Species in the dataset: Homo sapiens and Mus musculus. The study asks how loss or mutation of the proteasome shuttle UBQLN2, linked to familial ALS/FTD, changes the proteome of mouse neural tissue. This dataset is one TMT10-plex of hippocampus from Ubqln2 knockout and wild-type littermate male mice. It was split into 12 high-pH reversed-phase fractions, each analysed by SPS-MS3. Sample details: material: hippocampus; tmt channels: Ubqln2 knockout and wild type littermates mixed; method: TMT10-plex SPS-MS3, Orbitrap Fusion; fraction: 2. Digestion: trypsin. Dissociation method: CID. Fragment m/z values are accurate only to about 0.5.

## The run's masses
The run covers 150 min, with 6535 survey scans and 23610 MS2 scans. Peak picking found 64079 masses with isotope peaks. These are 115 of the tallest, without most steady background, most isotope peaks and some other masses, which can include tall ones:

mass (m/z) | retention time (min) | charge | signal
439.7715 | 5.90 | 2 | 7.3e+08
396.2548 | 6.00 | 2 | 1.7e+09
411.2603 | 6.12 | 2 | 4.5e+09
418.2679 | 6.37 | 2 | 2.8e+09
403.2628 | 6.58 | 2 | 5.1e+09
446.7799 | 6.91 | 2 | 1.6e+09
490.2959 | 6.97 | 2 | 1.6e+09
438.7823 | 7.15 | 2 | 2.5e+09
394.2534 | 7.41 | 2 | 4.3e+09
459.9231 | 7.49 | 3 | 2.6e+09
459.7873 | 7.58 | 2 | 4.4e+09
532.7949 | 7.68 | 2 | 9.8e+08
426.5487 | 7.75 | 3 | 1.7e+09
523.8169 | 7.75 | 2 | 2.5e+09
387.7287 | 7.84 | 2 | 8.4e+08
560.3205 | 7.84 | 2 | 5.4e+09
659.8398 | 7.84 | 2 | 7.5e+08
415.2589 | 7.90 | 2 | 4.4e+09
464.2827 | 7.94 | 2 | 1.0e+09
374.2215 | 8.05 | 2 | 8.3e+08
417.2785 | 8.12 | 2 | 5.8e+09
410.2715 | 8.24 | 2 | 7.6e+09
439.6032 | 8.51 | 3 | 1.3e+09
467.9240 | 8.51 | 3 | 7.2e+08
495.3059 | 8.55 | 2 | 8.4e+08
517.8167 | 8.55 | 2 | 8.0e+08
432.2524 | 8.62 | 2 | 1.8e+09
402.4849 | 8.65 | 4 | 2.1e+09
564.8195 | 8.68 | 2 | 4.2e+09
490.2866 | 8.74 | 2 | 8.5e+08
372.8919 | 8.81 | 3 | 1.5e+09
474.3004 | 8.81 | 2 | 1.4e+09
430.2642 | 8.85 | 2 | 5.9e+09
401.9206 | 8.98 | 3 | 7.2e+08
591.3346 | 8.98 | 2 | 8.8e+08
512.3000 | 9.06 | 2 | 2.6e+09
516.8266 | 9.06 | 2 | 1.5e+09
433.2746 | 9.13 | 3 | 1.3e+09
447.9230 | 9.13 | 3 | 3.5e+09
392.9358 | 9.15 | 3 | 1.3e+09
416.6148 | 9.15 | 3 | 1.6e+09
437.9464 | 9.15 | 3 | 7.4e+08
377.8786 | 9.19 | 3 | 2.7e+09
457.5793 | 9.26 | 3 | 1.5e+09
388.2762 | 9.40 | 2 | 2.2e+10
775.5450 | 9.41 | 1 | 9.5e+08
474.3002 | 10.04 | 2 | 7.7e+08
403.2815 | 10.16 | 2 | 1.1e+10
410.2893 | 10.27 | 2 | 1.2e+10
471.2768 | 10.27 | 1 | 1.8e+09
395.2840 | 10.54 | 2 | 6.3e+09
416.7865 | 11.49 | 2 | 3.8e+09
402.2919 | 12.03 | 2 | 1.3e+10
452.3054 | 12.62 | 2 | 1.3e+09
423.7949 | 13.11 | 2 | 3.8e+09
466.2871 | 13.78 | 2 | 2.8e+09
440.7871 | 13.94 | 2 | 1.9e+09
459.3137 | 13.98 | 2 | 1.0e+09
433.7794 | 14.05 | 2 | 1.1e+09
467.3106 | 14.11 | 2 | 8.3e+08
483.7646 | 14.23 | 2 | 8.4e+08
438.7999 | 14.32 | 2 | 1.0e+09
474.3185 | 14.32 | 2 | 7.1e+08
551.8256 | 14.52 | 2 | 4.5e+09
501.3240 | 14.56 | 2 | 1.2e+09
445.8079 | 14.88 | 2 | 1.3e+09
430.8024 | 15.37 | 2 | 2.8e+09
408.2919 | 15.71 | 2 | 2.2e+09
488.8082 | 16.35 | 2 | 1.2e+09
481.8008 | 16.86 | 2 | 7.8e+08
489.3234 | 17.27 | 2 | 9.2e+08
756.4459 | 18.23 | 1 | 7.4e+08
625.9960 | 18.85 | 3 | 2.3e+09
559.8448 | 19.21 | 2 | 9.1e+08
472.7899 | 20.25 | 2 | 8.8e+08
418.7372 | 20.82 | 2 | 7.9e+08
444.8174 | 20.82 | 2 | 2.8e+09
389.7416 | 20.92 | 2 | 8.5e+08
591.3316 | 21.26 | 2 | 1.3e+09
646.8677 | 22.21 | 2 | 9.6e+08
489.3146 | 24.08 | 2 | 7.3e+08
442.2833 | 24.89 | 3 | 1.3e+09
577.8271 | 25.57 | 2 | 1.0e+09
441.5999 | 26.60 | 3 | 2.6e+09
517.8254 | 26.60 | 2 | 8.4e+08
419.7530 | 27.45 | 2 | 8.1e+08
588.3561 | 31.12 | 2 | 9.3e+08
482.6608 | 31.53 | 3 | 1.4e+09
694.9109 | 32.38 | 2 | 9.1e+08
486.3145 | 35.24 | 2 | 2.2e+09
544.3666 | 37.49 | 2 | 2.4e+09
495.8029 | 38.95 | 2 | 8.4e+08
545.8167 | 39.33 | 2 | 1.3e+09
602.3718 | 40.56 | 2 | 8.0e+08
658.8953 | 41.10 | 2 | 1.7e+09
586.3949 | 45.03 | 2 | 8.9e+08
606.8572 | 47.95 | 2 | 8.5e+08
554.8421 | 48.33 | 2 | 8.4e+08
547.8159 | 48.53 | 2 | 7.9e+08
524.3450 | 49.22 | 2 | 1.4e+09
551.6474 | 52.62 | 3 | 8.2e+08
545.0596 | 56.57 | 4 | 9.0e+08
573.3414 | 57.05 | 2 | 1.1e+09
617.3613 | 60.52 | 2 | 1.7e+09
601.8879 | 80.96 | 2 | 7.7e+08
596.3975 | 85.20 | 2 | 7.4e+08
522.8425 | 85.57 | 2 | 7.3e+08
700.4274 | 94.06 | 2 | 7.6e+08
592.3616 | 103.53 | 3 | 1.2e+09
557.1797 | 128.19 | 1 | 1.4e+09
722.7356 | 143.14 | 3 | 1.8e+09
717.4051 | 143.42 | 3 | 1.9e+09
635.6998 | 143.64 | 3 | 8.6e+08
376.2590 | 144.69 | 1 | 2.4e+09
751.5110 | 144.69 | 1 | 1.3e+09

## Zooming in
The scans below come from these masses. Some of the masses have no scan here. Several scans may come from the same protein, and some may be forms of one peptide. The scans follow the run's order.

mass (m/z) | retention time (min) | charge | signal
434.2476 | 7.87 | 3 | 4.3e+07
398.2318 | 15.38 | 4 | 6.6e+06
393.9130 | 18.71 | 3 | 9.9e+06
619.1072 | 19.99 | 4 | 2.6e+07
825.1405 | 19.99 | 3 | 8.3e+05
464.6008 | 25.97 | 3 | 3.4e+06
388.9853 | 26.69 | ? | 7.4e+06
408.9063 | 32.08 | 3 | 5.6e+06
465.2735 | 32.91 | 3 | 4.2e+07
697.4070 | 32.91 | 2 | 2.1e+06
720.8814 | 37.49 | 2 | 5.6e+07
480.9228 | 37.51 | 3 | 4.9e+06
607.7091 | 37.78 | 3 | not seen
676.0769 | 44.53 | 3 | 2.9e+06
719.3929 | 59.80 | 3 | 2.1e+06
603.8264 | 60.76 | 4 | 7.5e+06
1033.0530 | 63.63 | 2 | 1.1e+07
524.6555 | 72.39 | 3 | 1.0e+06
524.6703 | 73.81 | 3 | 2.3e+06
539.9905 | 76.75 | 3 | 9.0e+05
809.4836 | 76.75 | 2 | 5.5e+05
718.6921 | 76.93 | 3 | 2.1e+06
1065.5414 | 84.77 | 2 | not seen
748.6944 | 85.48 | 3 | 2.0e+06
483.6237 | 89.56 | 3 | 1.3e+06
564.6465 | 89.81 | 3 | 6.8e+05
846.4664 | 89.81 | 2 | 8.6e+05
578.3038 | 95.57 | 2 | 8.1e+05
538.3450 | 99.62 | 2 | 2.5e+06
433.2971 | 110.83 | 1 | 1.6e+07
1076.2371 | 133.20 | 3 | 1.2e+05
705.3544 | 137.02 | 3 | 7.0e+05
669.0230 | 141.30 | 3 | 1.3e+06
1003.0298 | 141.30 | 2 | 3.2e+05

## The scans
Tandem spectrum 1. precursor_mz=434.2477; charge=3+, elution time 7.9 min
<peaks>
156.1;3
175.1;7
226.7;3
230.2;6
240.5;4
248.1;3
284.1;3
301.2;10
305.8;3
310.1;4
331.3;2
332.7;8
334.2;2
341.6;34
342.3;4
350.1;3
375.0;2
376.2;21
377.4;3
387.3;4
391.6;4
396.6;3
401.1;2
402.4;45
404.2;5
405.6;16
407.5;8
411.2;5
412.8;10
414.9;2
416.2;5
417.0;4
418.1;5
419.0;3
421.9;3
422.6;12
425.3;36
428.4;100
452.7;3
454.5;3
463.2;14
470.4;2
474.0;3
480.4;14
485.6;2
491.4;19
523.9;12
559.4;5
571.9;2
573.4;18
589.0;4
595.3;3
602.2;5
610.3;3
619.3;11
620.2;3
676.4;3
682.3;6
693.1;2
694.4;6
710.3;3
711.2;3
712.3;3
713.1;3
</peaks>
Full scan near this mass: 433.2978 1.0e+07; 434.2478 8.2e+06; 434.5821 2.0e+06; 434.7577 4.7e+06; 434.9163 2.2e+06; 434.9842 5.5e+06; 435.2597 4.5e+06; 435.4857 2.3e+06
Top candidate: (+229.16)-LHSDQDK(+229.16) [fairly high]
Source protein: Cadherin-10 (Cdh10, P70408)
Peaks accounted for: b4^2 at 341.6 | y1 at 376.2 | y1+i at 377.4 | y5-H2O^2 at 402.4 | b5^2 at 405.6 | precursor-H2O^3 at 428.4 | b6^2 at 463.2 | y2 at 491.4 | y3 at 619.3 | y3+i at 620.2 | b4 at 682.3

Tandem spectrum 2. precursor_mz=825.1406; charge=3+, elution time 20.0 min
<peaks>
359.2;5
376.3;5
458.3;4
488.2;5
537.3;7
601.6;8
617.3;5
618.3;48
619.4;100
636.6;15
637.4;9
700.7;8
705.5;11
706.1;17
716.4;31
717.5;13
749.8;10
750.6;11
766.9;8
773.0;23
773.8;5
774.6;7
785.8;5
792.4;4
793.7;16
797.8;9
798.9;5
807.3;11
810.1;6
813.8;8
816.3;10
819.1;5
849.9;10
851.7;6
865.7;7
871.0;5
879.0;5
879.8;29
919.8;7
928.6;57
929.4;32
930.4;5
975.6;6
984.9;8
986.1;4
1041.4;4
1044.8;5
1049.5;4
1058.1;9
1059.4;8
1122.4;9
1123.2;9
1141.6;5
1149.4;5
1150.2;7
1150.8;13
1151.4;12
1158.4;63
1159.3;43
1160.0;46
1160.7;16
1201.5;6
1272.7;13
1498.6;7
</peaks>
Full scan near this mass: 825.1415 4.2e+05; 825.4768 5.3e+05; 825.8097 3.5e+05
Top candidate: (+229.16)-ESGDK(+229.16)PEAQK(+229.16)PNEK(+229.16) [high]
Source protein: Hypoxia up-regulated protein 1 (Hyou1, Q9JKR6)
Peaks accounted for: y1 at 376.3 | b7^2 or y6^2 at 601.6 | b4 at 618.3 | y3 at 619.4 | b8^2 or y7^2 at 636.6 | y4 at 716.4 | y4+i at 717.5 | y9^2 at 749.8 | b10^2 at 879.8 | y10^2 at 928.6 | b5 at 975.6 | b12^2 at 984.9 | y13^2 at 1058.1 | y7 or b8 at 1272.7

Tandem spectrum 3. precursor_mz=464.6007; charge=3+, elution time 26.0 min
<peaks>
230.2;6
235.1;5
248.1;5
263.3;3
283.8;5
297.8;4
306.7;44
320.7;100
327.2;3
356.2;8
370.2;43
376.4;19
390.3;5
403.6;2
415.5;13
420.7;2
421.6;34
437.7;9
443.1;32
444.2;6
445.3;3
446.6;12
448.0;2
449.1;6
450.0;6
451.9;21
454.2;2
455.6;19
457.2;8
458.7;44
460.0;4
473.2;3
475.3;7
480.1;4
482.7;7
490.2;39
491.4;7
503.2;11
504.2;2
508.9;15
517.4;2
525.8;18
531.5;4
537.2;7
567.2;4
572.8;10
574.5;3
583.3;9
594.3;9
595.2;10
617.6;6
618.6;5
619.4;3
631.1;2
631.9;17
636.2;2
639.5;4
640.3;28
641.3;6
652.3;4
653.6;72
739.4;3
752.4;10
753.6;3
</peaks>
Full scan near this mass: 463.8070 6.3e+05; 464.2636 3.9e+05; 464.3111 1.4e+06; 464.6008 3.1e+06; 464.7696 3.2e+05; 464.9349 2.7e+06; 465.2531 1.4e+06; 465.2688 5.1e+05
Top candidate: (+229.16)-C(+57.02)IHVYNK(+229.16) [high]
Source protein: Large ribosomal subunit protein uL14m (Mrpl14, Q9D1I6)
Peaks accounted for: b3^2 at 320.7 | b4^2 at 370.2 | b5^2 at 451.9 | precursor-H2O^3 at 458.7 | y2 at 490.2 | y2+i at 491.4 | b2 at 503.2 | b2+i at 504.2 | b6^2 at 508.9 | b3 at 640.3 | b3+i at 641.3 | b4 at 739.4 | y4 at 752.4

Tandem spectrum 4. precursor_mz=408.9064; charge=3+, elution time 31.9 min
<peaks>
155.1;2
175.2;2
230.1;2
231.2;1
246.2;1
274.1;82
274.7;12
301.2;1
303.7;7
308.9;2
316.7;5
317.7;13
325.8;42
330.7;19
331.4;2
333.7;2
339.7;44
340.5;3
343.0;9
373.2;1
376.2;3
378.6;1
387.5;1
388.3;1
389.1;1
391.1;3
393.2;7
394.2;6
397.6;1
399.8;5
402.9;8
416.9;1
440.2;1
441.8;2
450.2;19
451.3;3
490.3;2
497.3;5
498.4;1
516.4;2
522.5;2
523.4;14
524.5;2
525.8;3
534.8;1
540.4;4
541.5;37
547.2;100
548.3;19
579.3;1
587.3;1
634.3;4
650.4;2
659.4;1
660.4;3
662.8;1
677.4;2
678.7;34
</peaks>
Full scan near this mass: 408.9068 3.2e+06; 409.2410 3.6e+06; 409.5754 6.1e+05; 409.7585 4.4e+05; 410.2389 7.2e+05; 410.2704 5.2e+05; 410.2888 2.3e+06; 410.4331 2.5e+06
Top candidate: (+229.16)-LPTHPGFAR [high]
Source protein: 480-kDa ankyrinG (Ank3, W6PPR4)
Peaks accounted for: y5^2 at 274.1 | b4-H2O^2 at 330.7 | b4^2 at 339.7 | y6^2 or b1 at 343.0 | y3-NH3 at 376.2 | precursor-H2O^3 at 402.9 | y4 at 450.2 | y4+i at 451.3 | b7^2 at 490.3 | b3-H2O at 523.4 | b3-H2O+i at 524.5 | b8^2 at 525.8 | b3 at 541.5 | y5 at 547.2 | y5+i at 548.3 | b4-H2O at 660.4

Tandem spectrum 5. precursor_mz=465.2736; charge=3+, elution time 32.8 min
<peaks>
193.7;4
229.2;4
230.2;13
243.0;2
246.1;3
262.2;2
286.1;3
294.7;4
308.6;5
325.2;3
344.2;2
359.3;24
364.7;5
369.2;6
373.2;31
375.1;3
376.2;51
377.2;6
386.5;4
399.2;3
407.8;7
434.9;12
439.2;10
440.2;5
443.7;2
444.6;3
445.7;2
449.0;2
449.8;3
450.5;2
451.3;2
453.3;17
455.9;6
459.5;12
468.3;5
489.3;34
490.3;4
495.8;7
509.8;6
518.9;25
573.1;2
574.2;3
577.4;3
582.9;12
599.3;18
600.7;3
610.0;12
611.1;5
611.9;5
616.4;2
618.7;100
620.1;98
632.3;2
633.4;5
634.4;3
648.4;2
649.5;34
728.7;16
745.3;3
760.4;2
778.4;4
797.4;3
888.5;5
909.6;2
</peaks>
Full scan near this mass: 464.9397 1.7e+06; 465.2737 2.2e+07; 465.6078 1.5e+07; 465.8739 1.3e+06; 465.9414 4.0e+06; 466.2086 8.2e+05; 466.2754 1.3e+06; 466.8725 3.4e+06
Top candidate: (+229.16)-RVMEC(+57.02)LK(+229.16) [high]
Source protein: Vacuolar protein sorting-associated protein 35 (Vps35, Q9EQH3)
Peaks accounted for: y1-NH3 at 359.3 | b4^2 at 373.2 | y1 at 376.2 | y1+i at 377.2 | b5^2 at 453.3 | precursor-H2O^3 at 459.5 | b2-NH3 at 468.3 | y2 at 489.3 | y2+i at 490.3 | b6^2 at 509.8 | b3-NH3 at 599.3 | b3 at 616.4 | y3 at 649.5 | b4 at 745.3 | y4 at 778.4

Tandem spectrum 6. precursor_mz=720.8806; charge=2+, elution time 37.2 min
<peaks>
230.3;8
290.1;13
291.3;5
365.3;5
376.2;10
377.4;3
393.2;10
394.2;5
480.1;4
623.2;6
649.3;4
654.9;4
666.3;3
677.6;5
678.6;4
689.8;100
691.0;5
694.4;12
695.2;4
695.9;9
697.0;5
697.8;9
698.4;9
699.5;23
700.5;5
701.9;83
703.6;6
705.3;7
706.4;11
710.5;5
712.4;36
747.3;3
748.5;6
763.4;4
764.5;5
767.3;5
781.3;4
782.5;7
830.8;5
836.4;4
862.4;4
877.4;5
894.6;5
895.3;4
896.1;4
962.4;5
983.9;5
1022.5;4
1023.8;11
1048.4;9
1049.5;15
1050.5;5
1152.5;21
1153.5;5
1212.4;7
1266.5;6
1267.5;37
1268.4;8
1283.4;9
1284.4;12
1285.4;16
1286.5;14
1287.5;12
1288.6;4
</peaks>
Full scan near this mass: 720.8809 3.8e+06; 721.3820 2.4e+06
Top candidate: (+229.16)-YSTISLQEDR [fairly high]
Source protein: Hyccin 2 (Hycc2, Q8C729)
Peaks accounted for: y2 at 290.1 | b1 at 393.2 | b2 at 480.1 | a4 at 666.3 | b4 at 694.4 | b4+i at 695.2 | y6 at 747.3 | b5-H2O at 763.4 | b5 at 781.3 | b6 at 894.6 | b7 at 1022.5 | y9 at 1048.4 | b9 at 1266.5

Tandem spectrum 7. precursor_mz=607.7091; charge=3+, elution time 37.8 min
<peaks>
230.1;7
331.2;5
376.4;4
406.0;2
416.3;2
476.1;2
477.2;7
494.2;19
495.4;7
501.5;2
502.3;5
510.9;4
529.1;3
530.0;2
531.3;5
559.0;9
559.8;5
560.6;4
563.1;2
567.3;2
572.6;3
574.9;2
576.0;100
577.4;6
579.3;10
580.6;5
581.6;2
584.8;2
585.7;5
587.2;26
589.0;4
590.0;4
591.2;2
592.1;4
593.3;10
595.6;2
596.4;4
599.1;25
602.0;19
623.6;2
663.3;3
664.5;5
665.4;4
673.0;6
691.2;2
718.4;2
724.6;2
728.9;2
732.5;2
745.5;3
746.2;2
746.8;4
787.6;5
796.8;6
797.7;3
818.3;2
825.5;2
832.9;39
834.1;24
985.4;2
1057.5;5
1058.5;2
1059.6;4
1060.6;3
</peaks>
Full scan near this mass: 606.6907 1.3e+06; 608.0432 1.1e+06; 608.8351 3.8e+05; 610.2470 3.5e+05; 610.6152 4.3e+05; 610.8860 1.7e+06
Top candidate: (+229.16)-TYIPPK(+229.16)GETK(+229.16) [medium]
Source protein: High mobility group protein B1 (Hmgb1, P63158) (or a close relative), if the peptide is right
Peaks accounted for: b1 at 331.2 | y1 at 376.4 | b2 at 494.2 | b2+i at 495.4 | y5^2 at 510.9 | y6^2 at 559.0 | a3 at 579.3 | y7-H2O^2 at 599.1 | precursor-H2O^3 at 602.0 | y4 at 663.3 | b8^2 at 673.0

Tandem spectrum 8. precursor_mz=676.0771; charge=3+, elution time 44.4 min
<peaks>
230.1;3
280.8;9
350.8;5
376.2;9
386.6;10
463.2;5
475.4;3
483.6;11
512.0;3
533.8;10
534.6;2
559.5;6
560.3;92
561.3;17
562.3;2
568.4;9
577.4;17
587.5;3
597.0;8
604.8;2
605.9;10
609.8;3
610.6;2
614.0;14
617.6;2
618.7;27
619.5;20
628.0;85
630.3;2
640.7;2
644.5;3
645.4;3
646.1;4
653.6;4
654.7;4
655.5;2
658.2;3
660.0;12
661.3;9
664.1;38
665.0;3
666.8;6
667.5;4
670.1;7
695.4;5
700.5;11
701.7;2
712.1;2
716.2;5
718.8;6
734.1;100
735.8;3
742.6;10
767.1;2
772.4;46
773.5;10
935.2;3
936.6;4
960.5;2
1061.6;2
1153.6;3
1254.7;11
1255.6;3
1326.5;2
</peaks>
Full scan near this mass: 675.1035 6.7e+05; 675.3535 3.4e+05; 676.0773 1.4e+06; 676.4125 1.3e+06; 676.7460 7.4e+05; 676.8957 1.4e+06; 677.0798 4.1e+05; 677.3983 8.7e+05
Top candidate: (+229.16)-K(+229.16)LPPATSTPDPSK(+229.16) [high]
Source protein: SH3 domain-containing kinase-binding protein 1 (Sh3kbp1, Q8R550)
Peaks accounted for: y3^2 at 280.8 | b2^2 at 350.8 | y1 at 376.2 | y5^2 at 386.6 | y2 at 463.2 | b5^2 at 483.6 | b6^2 at 533.8 | a1 at 559.5 | y3 at 560.3 | y3+i at 561.3 | b7-H2O^2 at 568.4 | b7^2 at 577.4 | b1 at 587.5 | b8^2 at 628.0 | y11^2 at 664.1 | b9-H2O^2 at 667.5 | b2 at 700.5 | b10^2 at 734.1 | y5 at 772.4 | y5+i at 773.5 | y7 at 960.5 | y8 at 1061.6 | b7 at 1153.6 | b8 at 1254.7 | b8+i at 1255.6

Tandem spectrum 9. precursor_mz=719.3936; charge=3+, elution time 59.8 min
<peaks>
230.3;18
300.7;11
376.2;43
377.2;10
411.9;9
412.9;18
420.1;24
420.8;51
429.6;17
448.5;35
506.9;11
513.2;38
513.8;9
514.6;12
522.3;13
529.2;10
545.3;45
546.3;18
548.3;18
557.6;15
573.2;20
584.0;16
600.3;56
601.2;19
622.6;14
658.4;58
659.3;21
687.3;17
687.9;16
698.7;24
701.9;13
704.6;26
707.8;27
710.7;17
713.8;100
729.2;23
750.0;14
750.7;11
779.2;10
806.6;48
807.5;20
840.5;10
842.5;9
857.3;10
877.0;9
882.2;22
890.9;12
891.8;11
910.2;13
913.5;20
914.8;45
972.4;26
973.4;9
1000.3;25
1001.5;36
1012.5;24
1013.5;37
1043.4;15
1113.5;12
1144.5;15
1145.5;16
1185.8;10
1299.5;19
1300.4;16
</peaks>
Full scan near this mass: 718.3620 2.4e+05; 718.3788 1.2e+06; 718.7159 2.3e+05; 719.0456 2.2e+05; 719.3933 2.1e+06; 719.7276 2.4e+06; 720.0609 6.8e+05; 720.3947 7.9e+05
Top candidate: (+229.16)-VTDLPSAVTADQESHK(+229.16) [high]
Source protein: Protein ELYS (Ahctf1, Q8CJF7)
Peaks accounted for: y3^2 at 300.7 | y1 at 376.2 | y1+i at 377.2 | b8^2 at 506.9 | y2 at 513.2 | y7^2 at 522.3 | b3 at 545.3 | b3+i at 546.3 | b9-H2O^2 at 548.3 | y8^2 at 573.2 | y3 at 600.3 | y3+i at 601.2 | y9^2 at 622.6 | b4 at 658.4 | b4+i at 659.3 | y4 at 729.2 | y12^2 at 750.0 | y13^2 at 806.6 | b6 at 842.5 | y5 at 857.3 | b15^2 at 890.9 | b7 at 913.5 | y15^2 at 914.8 | y6 at 972.4 | y6+i at 973.4 | b8 at 1012.5 | y7 at 1043.4 | b9 at 1113.5 | y8 at 1144.5 | b11 at 1299.5 | b11+i at 1300.4

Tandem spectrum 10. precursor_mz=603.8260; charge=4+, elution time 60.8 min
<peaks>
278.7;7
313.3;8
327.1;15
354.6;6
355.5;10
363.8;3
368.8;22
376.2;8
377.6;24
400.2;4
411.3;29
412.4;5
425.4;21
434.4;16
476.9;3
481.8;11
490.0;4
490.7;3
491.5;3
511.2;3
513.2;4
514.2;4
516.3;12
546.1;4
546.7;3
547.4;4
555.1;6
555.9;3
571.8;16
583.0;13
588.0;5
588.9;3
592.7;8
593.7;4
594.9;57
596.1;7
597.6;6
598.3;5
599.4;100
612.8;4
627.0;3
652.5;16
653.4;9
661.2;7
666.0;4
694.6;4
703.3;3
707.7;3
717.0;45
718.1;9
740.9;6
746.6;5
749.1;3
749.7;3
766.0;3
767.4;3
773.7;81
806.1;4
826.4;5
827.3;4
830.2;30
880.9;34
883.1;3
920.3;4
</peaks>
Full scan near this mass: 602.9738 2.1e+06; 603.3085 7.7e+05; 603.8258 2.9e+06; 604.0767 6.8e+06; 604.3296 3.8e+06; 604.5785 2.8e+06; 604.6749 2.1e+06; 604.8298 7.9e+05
Top candidate: (+229.16)-QTGHTLLEDYQIVERPQR [high]
Source protein: Spartin (Spart, Q8R1X6)
Peaks accounted for: b4^2 at 327.1 | b5^2 at 377.6 | y3 at 400.2 | b6^2 at 434.4 | b3 at 516.3 | y9^2 at 594.9 | precursor-H2O^4 at 599.4 | y10^2 at 652.5 | y11^2 at 717.0 | y12^2 at 773.7 | y13^2 at 830.2 | y14^2 at 880.9

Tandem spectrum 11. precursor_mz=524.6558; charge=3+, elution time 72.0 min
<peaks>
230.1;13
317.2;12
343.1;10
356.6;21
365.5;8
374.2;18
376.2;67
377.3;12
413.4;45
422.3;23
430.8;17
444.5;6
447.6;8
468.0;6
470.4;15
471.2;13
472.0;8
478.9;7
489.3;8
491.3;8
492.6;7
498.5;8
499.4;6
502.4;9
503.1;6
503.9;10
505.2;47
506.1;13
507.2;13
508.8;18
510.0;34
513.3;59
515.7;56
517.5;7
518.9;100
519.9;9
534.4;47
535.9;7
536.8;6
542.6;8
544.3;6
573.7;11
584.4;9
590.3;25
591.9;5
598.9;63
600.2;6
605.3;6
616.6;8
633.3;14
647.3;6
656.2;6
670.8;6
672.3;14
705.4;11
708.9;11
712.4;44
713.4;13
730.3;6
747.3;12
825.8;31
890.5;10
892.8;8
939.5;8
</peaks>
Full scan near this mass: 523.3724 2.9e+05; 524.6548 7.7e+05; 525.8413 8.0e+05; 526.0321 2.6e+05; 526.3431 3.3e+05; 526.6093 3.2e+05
Top candidate: (+229.16)-LQLQLNQEK(+229.16) [high]
Source protein: Bridge-like lipid transfer protein family member 2 (Bltp2, Q5SYL3)
Peaks accounted for: y3^2 at 317.2 | b1 at 343.1 | b4^2 at 356.6 | y4^2 at 374.2 | y1 at 376.2 | y1+i at 377.3 | b5^2 at 413.4 | y5^2 at 430.8 | b6^2 at 470.4 | y2 at 505.2 | y2+i at 506.1 | precursor-H2O^3 at 518.9 | b7^2 at 534.4 | b3 at 584.4 | b8^2 at 598.9 | y3 at 633.3 | b4 at 712.4 | b4+i at 713.4 | y4 at 747.3 | b6 at 939.5

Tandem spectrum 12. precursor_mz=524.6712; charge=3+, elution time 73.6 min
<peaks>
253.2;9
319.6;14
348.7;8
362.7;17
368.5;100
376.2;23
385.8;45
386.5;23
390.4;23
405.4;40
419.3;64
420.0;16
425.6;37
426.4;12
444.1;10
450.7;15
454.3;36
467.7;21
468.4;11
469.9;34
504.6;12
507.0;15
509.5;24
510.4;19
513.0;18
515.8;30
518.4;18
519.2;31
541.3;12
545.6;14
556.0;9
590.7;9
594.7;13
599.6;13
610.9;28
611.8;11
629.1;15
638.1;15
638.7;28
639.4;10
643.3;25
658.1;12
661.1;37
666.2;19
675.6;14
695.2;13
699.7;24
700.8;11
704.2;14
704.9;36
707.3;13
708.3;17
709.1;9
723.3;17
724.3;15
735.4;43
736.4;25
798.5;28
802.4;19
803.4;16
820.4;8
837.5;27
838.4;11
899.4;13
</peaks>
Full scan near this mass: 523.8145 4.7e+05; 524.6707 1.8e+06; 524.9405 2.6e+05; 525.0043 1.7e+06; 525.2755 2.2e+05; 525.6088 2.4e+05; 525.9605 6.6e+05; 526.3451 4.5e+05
Top candidate: (+229.16)-RPGALLPPGPVLR [fairly high]
Source protein: Anoctamin-8 (Ano8, Q6PB70)
Peaks accounted for: y6^2 at 319.6 | b5^2 at 362.7 | y7^2 at 368.5 | b6^2 at 419.3 | b7^2 at 467.7 | y5 at 541.3 | y11^2 at 545.6 | b12^2 at 699.7 | y7 at 735.4 | y7+i at 736.4 | b6 at 837.5 | b6+i at 838.4

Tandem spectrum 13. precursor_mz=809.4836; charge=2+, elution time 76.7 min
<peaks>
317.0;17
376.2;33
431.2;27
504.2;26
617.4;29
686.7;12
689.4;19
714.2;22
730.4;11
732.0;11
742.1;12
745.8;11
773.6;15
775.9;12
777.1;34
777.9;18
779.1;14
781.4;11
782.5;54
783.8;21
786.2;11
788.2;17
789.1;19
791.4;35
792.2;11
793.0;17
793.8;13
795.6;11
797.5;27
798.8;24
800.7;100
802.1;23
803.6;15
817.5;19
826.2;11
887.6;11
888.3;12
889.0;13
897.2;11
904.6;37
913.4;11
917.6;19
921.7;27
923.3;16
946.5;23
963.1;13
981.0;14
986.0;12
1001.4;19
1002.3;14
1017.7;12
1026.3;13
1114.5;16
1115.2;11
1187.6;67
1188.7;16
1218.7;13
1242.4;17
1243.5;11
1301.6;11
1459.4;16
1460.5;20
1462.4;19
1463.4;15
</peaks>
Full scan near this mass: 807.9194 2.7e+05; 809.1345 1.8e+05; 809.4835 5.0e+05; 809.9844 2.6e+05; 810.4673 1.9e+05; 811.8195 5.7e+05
Top candidate: (+229.16)-SNPSVSSLLQK(+229.16) [high]
Source protein: Gem (Nuclear organelle) associated protein 4 (Gemin4, Q6P6L6)
Peaks accounted for: b1 at 317.0 | y1 at 376.2 | b2 at 431.2 | y2 at 504.2 | y3 at 617.4 | b5 at 714.2 | y4 at 730.4 | precursor-H2O^2 at 800.7 | y5 at 817.5 | b7 at 888.3 | y6 at 904.6 | b8 at 1001.4 | b8+i at 1002.3 | b9 at 1114.5 | y9 at 1187.6 | y9+i at 1188.7 | b10 at 1242.4 | b10+i at 1243.5 | y10 at 1301.6

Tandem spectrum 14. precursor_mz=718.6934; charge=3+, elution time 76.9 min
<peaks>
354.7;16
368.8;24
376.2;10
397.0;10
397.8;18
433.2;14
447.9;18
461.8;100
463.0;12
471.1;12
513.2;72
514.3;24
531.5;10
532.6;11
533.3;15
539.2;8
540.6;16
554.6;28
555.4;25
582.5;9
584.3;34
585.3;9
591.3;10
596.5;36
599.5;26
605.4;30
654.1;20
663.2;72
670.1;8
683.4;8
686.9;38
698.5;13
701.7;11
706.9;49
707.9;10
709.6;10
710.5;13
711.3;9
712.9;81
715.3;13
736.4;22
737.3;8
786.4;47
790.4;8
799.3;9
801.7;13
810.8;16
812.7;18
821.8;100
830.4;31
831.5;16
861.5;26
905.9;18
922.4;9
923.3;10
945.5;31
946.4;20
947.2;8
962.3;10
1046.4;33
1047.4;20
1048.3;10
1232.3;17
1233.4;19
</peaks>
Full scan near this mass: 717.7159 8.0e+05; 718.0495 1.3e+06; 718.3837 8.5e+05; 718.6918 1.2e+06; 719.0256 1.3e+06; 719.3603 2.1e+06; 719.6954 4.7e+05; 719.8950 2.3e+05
Top candidate: (+229.16)-LQAGHGEWTDDMAPALGR [high]
Source protein: E3 ubiquitin-protein ligase MIB2 (Mib2, Q8R516)
Peaks accounted for: b5^2 at 368.8 | b7^2 at 461.8 | y5 at 513.2 | y5+i at 514.3 | y6 at 584.3 | y6+i at 585.3 | b9-H2O^2 at 596.5 | b4 at 599.5 | b9^2 at 605.4 | b10^2 at 663.2 | precursor-H2O^3 at 712.9 | y7 at 715.3 | b5 at 736.4 | b5+i at 737.3 | b13^2 at 821.8 | y8 at 830.4 | y8+i at 831.5 | b7 at 922.4 | y9 at 945.5 | y9+i at 946.4 | y10 at 1046.4 | y10+i at 1047.4

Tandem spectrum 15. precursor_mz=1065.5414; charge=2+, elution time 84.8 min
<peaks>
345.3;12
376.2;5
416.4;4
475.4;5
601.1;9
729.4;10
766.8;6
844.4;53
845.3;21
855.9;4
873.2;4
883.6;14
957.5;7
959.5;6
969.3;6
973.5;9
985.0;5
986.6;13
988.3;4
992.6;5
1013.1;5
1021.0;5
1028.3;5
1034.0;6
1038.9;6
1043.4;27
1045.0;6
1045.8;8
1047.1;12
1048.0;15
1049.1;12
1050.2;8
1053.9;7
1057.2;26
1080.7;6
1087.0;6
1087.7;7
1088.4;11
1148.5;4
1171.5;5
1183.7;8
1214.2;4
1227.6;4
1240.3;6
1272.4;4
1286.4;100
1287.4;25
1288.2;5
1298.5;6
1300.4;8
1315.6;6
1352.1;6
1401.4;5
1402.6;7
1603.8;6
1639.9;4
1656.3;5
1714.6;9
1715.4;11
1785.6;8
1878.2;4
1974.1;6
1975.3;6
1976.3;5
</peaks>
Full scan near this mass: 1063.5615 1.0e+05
Top candidate: (+229.16)-WGQQDGGEGGVGTVVELGR [high]
Source protein: E3 ubiquitin-protein ligase MIB2 (Mib2, Q8R516)
Peaks accounted for: y3 at 345.3 | b3 at 601.1 | b4 at 729.4 | b5 at 844.4 | b5+i at 845.3 | a6 at 873.2 | y10-NH3 at 969.3 | y10 at 986.6 | y11 at 1043.4 | precursor-NH3^2 at 1057.2 | a11 at 1272.4 | y14 at 1286.4 | y14+i at 1287.4 | b11 at 1300.4 | y15 at 1401.4 | y18 at 1714.6 | b16 at 1785.6

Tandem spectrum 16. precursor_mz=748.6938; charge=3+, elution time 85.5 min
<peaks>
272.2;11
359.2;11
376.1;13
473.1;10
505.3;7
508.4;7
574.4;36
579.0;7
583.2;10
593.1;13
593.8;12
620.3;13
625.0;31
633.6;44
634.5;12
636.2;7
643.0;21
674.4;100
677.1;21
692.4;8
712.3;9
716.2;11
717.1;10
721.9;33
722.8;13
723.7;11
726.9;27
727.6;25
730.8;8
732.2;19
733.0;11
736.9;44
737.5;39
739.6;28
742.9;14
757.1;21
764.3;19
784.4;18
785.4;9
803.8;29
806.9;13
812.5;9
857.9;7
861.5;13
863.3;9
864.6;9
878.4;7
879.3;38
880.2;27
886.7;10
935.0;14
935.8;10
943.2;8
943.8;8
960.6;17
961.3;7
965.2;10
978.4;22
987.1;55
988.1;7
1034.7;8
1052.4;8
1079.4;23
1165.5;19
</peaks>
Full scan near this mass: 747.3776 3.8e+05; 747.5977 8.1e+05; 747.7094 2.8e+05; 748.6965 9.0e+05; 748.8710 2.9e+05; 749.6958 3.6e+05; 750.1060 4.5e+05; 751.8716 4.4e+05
Top candidate: (+229.16)-LDSMDSSSITVDSGFNSPR [high]
Source protein: Storkhead-box protein 2 (Stox2, Q499E5)
Peaks accounted for: y2 at 272.2 | y3 at 359.2 | y4 at 473.1 | b9-H2O^2 at 574.4 | b9^2 at 583.2 | y5 at 620.3 | b10-H2O^2 at 625.0 | b10^2 at 633.6 | b11-H2O^2 at 674.4 | y14^2 at 727.6 | precursor-H2O^3 at 742.9 | y7 at 764.3 | b13^2 at 784.4 | b14-H2O^2 at 803.8 | b6 at 878.4 | y8 at 879.3 | y8+i at 880.2 | b15^2 at 886.7 | b16^2 at 943.8 | b7 at 965.2 | y9 at 978.4 | b17^2 at 987.1 | b8 at 1052.4 | y10 at 1079.4 | b9 at 1165.5

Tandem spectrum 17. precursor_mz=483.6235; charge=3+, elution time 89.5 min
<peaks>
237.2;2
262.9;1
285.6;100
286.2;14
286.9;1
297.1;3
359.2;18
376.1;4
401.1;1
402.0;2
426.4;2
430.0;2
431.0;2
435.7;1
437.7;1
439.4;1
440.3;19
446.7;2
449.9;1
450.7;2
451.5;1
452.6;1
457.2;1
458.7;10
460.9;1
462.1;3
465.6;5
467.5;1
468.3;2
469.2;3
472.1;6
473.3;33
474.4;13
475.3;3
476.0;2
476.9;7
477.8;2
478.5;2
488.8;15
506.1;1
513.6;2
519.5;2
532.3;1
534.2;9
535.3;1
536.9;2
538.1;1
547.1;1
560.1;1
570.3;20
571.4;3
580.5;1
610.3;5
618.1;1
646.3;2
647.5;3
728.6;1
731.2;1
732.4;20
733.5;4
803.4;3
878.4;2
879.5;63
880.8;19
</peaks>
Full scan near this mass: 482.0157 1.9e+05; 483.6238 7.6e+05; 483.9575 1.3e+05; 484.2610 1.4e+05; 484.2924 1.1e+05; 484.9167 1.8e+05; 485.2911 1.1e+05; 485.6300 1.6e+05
Top candidate: (+229.16)-LYPEFPPK(+229.16) [fairly high]
Source protein: Spartin (Spart, Q8R1X6)
Peaks accounted for: y2^2 at 237.2 | y3^2 at 285.6 | y4^2 or y1-NH3 at 359.2 | y1 at 376.1 | b5^2 at 440.3 | y6^2 at 472.1 | y2 at 473.3 | y2+i at 474.4 | b6^2 at 488.8 | y3 at 570.3 | y3+i at 571.4 | b4 at 732.4 | b4+i at 733.5 | b5 at 879.5

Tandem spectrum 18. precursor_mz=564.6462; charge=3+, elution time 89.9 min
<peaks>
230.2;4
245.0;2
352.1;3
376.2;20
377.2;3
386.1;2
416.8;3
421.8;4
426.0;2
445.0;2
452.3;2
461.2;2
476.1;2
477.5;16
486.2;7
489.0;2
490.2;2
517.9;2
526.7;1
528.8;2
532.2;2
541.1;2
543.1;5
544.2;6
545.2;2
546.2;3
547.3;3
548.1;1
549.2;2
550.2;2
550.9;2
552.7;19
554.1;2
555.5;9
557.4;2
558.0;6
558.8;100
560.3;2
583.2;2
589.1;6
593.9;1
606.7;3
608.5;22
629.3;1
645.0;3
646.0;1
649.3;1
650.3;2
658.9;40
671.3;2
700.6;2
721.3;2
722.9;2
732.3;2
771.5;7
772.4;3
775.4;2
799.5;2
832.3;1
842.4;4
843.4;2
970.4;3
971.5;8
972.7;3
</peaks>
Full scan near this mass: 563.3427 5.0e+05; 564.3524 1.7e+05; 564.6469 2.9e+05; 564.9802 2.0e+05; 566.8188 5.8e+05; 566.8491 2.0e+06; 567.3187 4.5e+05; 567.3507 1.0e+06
Top candidate: (+229.16)-WEIIAEDETK(+229.16) [high]
Source protein: Transcription initiation factor TFIID subunit 7 (Taf7, Q9R1C0)
Peaks accounted for: y1 at 376.2 | y1+i at 377.2 | b5^2 at 421.8 | b6-H2O^2 or y2 at 477.5 | b6^2 at 486.2 | precursor-H2O^3 at 558.8 | b8^2 at 608.5 | b9^2 at 658.9 | b4 at 771.5 | b4+i at 772.4 | b5 at 842.4 | b5+i at 843.4 | b6 at 971.5 | b6+i at 972.7

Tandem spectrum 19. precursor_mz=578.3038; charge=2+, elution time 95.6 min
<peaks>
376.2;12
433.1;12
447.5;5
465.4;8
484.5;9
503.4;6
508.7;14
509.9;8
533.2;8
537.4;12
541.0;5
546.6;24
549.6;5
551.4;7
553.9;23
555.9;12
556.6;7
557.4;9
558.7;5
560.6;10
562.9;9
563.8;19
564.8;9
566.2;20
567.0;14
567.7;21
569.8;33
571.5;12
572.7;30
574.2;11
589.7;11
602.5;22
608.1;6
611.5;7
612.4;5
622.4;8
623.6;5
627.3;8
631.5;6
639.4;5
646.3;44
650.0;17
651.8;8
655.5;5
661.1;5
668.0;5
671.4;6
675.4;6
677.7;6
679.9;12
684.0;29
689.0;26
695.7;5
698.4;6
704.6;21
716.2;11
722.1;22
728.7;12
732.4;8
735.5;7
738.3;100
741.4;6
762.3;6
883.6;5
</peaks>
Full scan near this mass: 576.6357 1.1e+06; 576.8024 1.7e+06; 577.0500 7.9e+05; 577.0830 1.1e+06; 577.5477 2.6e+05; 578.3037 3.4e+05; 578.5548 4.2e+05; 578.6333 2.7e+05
Top candidate: no peptide assigned

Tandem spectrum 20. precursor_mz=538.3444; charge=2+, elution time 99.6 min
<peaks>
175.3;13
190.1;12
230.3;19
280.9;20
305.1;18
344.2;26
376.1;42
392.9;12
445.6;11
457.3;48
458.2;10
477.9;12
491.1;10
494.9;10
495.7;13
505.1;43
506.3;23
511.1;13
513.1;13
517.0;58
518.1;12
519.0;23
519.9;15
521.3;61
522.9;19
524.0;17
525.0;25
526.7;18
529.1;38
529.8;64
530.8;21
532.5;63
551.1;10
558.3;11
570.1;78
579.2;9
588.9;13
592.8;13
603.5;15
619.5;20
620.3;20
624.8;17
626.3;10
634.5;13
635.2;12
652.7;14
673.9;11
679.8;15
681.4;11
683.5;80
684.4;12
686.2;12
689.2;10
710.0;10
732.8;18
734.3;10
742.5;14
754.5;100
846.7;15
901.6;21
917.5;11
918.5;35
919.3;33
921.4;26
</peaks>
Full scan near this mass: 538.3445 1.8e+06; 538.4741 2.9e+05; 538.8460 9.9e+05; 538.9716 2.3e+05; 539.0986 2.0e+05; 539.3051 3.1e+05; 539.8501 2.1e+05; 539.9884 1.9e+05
Top candidate: (+229.16)-NLLLAFR [high]
Source protein: MMS19 nucleotide excision repair protein homolog (Mms19, Q9D071)
Peaks accounted for: y2-NH3 at 305.1 | b1 at 344.2 | b2 at 457.3 | b2+i at 458.2 | y4 at 506.3 | precursor-H2O^2 at 529.8 | y5 at 619.5 | b4 at 683.5 | b4+i at 684.4 | b5 at 754.5 | b6 at 901.6

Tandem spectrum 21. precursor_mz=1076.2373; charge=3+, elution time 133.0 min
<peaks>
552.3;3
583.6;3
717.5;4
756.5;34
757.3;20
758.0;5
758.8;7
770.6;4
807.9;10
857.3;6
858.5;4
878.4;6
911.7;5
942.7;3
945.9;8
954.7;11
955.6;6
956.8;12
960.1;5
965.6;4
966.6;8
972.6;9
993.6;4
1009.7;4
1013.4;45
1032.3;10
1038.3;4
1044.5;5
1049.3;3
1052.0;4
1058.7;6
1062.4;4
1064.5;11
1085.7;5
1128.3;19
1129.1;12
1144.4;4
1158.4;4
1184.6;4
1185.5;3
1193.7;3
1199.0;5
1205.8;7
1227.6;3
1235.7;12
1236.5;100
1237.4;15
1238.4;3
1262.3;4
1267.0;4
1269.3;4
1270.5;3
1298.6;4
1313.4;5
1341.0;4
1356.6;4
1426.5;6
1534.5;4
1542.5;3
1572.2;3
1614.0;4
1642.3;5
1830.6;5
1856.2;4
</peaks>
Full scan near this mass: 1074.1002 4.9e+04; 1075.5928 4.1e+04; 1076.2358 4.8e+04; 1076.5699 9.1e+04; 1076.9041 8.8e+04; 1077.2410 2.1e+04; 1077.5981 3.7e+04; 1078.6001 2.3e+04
Top candidate: (+229.16)-QPM(+15.99)DLENPVSSVASQTLVLDTPPDAK(+229.16) [fairly high]
Source protein: Regulator of G-protein signaling 14 (Rgs14, P97492)
Peaks accounted for: b4 at 717.5 | y5 at 756.5 | y5+i at 757.3 | y7-H2O at 954.7 | y7-H2O+i at 955.6 | b16-H2O^2 at 956.8 | b16^2 at 965.6 | y7 at 972.6 | b17-H2O^2 at 1013.4 | y8 at 1085.7 | b19^2 at 1128.3 | b21^2 at 1236.5 | y23^2 at 1313.4 | b10 at 1356.6

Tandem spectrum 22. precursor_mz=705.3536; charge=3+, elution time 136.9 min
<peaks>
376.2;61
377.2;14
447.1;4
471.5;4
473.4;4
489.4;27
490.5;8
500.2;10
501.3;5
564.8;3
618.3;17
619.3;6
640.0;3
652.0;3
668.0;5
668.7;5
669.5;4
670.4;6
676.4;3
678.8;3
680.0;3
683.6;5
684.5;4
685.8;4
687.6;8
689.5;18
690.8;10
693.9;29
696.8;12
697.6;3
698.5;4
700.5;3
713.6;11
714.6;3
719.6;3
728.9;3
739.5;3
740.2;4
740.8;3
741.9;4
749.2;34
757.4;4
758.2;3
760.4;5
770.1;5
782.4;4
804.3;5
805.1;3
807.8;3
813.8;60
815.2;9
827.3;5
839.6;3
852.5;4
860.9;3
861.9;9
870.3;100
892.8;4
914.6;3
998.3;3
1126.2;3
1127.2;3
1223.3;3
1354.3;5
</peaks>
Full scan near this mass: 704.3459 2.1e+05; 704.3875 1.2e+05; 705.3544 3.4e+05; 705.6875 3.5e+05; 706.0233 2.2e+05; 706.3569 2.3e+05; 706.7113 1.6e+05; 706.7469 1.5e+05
Top candidate: NATNVEQAFM(+15.99)TMAAEIK(+229.16) [medium]; else NATNVEQAFMTM(+15.99)AAEIK(+229.16) [very low]
These differ only in where the modification sits.
Source protein: Ras-related protein Rab-1B (Rab1b, Q9D1G1) (or a close relative)
Fragments explained for the first candidate: y1 at 376.2 | y1+i at 377.2 | y2 at 489.4 | y2+i at 490.5 | b5 at 500.2 | y3 at 618.3 | y3+i at 619.3 | b12-H2O^2 at 668.7 | y4 at 689.5 | b13^2 at 713.6 | b14^2 at 749.2 | b7 at 757.4 | y5 at 760.4 | b15-H2O^2 at 804.3 | y12^2 at 807.8 | b15^2 at 813.8 | b16^2 at 870.3 | y14^2 at 914.6

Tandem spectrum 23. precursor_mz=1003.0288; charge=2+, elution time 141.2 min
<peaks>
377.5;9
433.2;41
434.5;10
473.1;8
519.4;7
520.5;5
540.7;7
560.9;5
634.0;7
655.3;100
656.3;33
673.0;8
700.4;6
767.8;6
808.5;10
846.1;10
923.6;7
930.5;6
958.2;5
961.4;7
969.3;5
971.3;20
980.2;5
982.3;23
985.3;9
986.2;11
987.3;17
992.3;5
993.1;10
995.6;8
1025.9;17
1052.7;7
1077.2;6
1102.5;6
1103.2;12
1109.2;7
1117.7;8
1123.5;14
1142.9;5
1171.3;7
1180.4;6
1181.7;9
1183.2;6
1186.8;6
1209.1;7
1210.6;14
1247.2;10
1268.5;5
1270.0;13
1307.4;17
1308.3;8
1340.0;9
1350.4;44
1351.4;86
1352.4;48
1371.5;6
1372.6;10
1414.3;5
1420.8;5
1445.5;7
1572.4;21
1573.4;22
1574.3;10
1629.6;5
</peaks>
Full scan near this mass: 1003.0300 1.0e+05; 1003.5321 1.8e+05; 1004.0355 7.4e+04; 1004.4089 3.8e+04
Top candidate: (+229.16)-FYDPMAGSVFLDGK(+229.16) [fairly high]
Source protein: ATP-dependent translocase ABCB1 (Abcb1a, P21447) (or a close relative)
Peaks accounted for: b1 at 377.5 | y2 at 433.2 | b3 at 655.3 | b3+i at 656.3 | y5 at 808.5 | y11 at 1350.4 | b13 at 1629.6

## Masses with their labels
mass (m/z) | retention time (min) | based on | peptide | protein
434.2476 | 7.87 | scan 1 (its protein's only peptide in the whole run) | (+229.16)-LHSDQDK(+229.16) | Cdh10 (rests on one peptide)
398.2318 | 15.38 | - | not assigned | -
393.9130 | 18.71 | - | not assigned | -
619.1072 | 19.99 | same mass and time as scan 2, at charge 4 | (+229.16)-ESGDK(+229.16)PEAQK(+229.16)PNEK(+229.16) | Hyou1
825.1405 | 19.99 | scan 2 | (+229.16)-ESGDK(+229.16)PEAQK(+229.16)PNEK(+229.16) | Hyou1
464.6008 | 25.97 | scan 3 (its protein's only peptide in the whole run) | (+229.16)-C(+57.02)IHVYNK(+229.16) | Mrpl14 (rests on one peptide)
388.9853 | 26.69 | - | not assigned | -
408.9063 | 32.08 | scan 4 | (+229.16)-LPTHPGFAR | Ank3
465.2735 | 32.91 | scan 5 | (+229.16)-RVMEC(+57.02)LK(+229.16) | Vps35
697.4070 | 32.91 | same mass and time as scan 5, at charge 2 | (+229.16)-RVMEC(+57.02)LK(+229.16) | Vps35
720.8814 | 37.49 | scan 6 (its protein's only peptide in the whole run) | (+229.16)-YSTISLQEDR | Hycc2 (rests on one peptide)
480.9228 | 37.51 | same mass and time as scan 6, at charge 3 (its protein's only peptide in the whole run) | (+229.16)-YSTISLQEDR | Hycc2 (rests on one peptide)
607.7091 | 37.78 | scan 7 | (+229.16)-TYIPPK(+229.16)GETK(+229.16) (uncertain) | Hmgb1 (or a close relative), if the peptide is right
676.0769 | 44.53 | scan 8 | (+229.16)-K(+229.16)LPPATSTPDPSK(+229.16) | Sh3kbp1
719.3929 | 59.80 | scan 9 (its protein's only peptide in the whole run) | (+229.16)-VTDLPSAVTADQESHK(+229.16) | Ahctf1 (rests on one peptide)
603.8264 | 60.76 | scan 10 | (+229.16)-QTGHTLLEDYQIVERPQR | Spart
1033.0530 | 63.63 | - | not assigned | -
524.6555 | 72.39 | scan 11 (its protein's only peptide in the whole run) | (+229.16)-LQLQLNQEK(+229.16) | Bltp2 (rests on one peptide)
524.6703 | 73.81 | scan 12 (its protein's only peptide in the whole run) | (+229.16)-RPGALLPPGPVLR | Ano8 (rests on one peptide)
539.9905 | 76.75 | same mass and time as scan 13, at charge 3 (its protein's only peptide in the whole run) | (+229.16)-SNPSVSSLLQK(+229.16) | Gemin4 (rests on one peptide)
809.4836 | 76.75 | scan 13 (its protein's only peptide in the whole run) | (+229.16)-SNPSVSSLLQK(+229.16) | Gemin4 (rests on one peptide)
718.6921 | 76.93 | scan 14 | (+229.16)-LQAGHGEWTDDMAPALGR | Mib2
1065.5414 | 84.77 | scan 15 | (+229.16)-WGQQDGGEGGVGTVVELGR | Mib2
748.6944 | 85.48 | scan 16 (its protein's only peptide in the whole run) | (+229.16)-LDSMDSSSITVDSGFNSPR | Stox2 (rests on one peptide)
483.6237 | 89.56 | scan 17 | (+229.16)-LYPEFPPK(+229.16) | Spart
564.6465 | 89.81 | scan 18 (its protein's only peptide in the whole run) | (+229.16)-WEIIAEDETK(+229.16) | Taf7 (rests on one peptide)
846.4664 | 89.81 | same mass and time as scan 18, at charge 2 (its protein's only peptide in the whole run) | (+229.16)-WEIIAEDETK(+229.16) | Taf7 (rests on one peptide)
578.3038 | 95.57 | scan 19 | not assigned | -
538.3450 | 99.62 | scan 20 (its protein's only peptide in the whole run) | (+229.16)-NLLLAFR | Mms19 (rests on one peptide)
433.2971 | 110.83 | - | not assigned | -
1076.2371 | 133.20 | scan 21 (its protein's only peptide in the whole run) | (+229.16)-QPM(+15.99)DLENPVSSVASQTLVLDTPPDAK(+229.16) | Rgs14 (rests on one peptide)
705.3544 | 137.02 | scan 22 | NATNVEQAFM(+15.99)TMAAEIK(+229.16) (site uncertain) | Rab1b (or a close relative)
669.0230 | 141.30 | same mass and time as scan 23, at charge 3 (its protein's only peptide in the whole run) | (+229.16)-FYDPMAGSVFLDGK(+229.16) | Abcb1a (or a close relative) (rests on one peptide)
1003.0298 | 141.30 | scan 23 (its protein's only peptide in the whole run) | (+229.16)-FYDPMAGSVFLDGK(+229.16) | Abcb1a (or a close relative) (rests on one peptide)

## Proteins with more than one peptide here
- Scans 10 and 17: 2 peptides of Spartin (Spart, Q8R1X6). These scans cover residues 113-120 and 623-640 of its 671 residues.
- Scans 14 and 15: 2 peptides of E3 ubiquitin-protein ligase MIB2 (Mib2, Q8R516). These scans cover residues 23-41 and 346-363 of its 973 residues.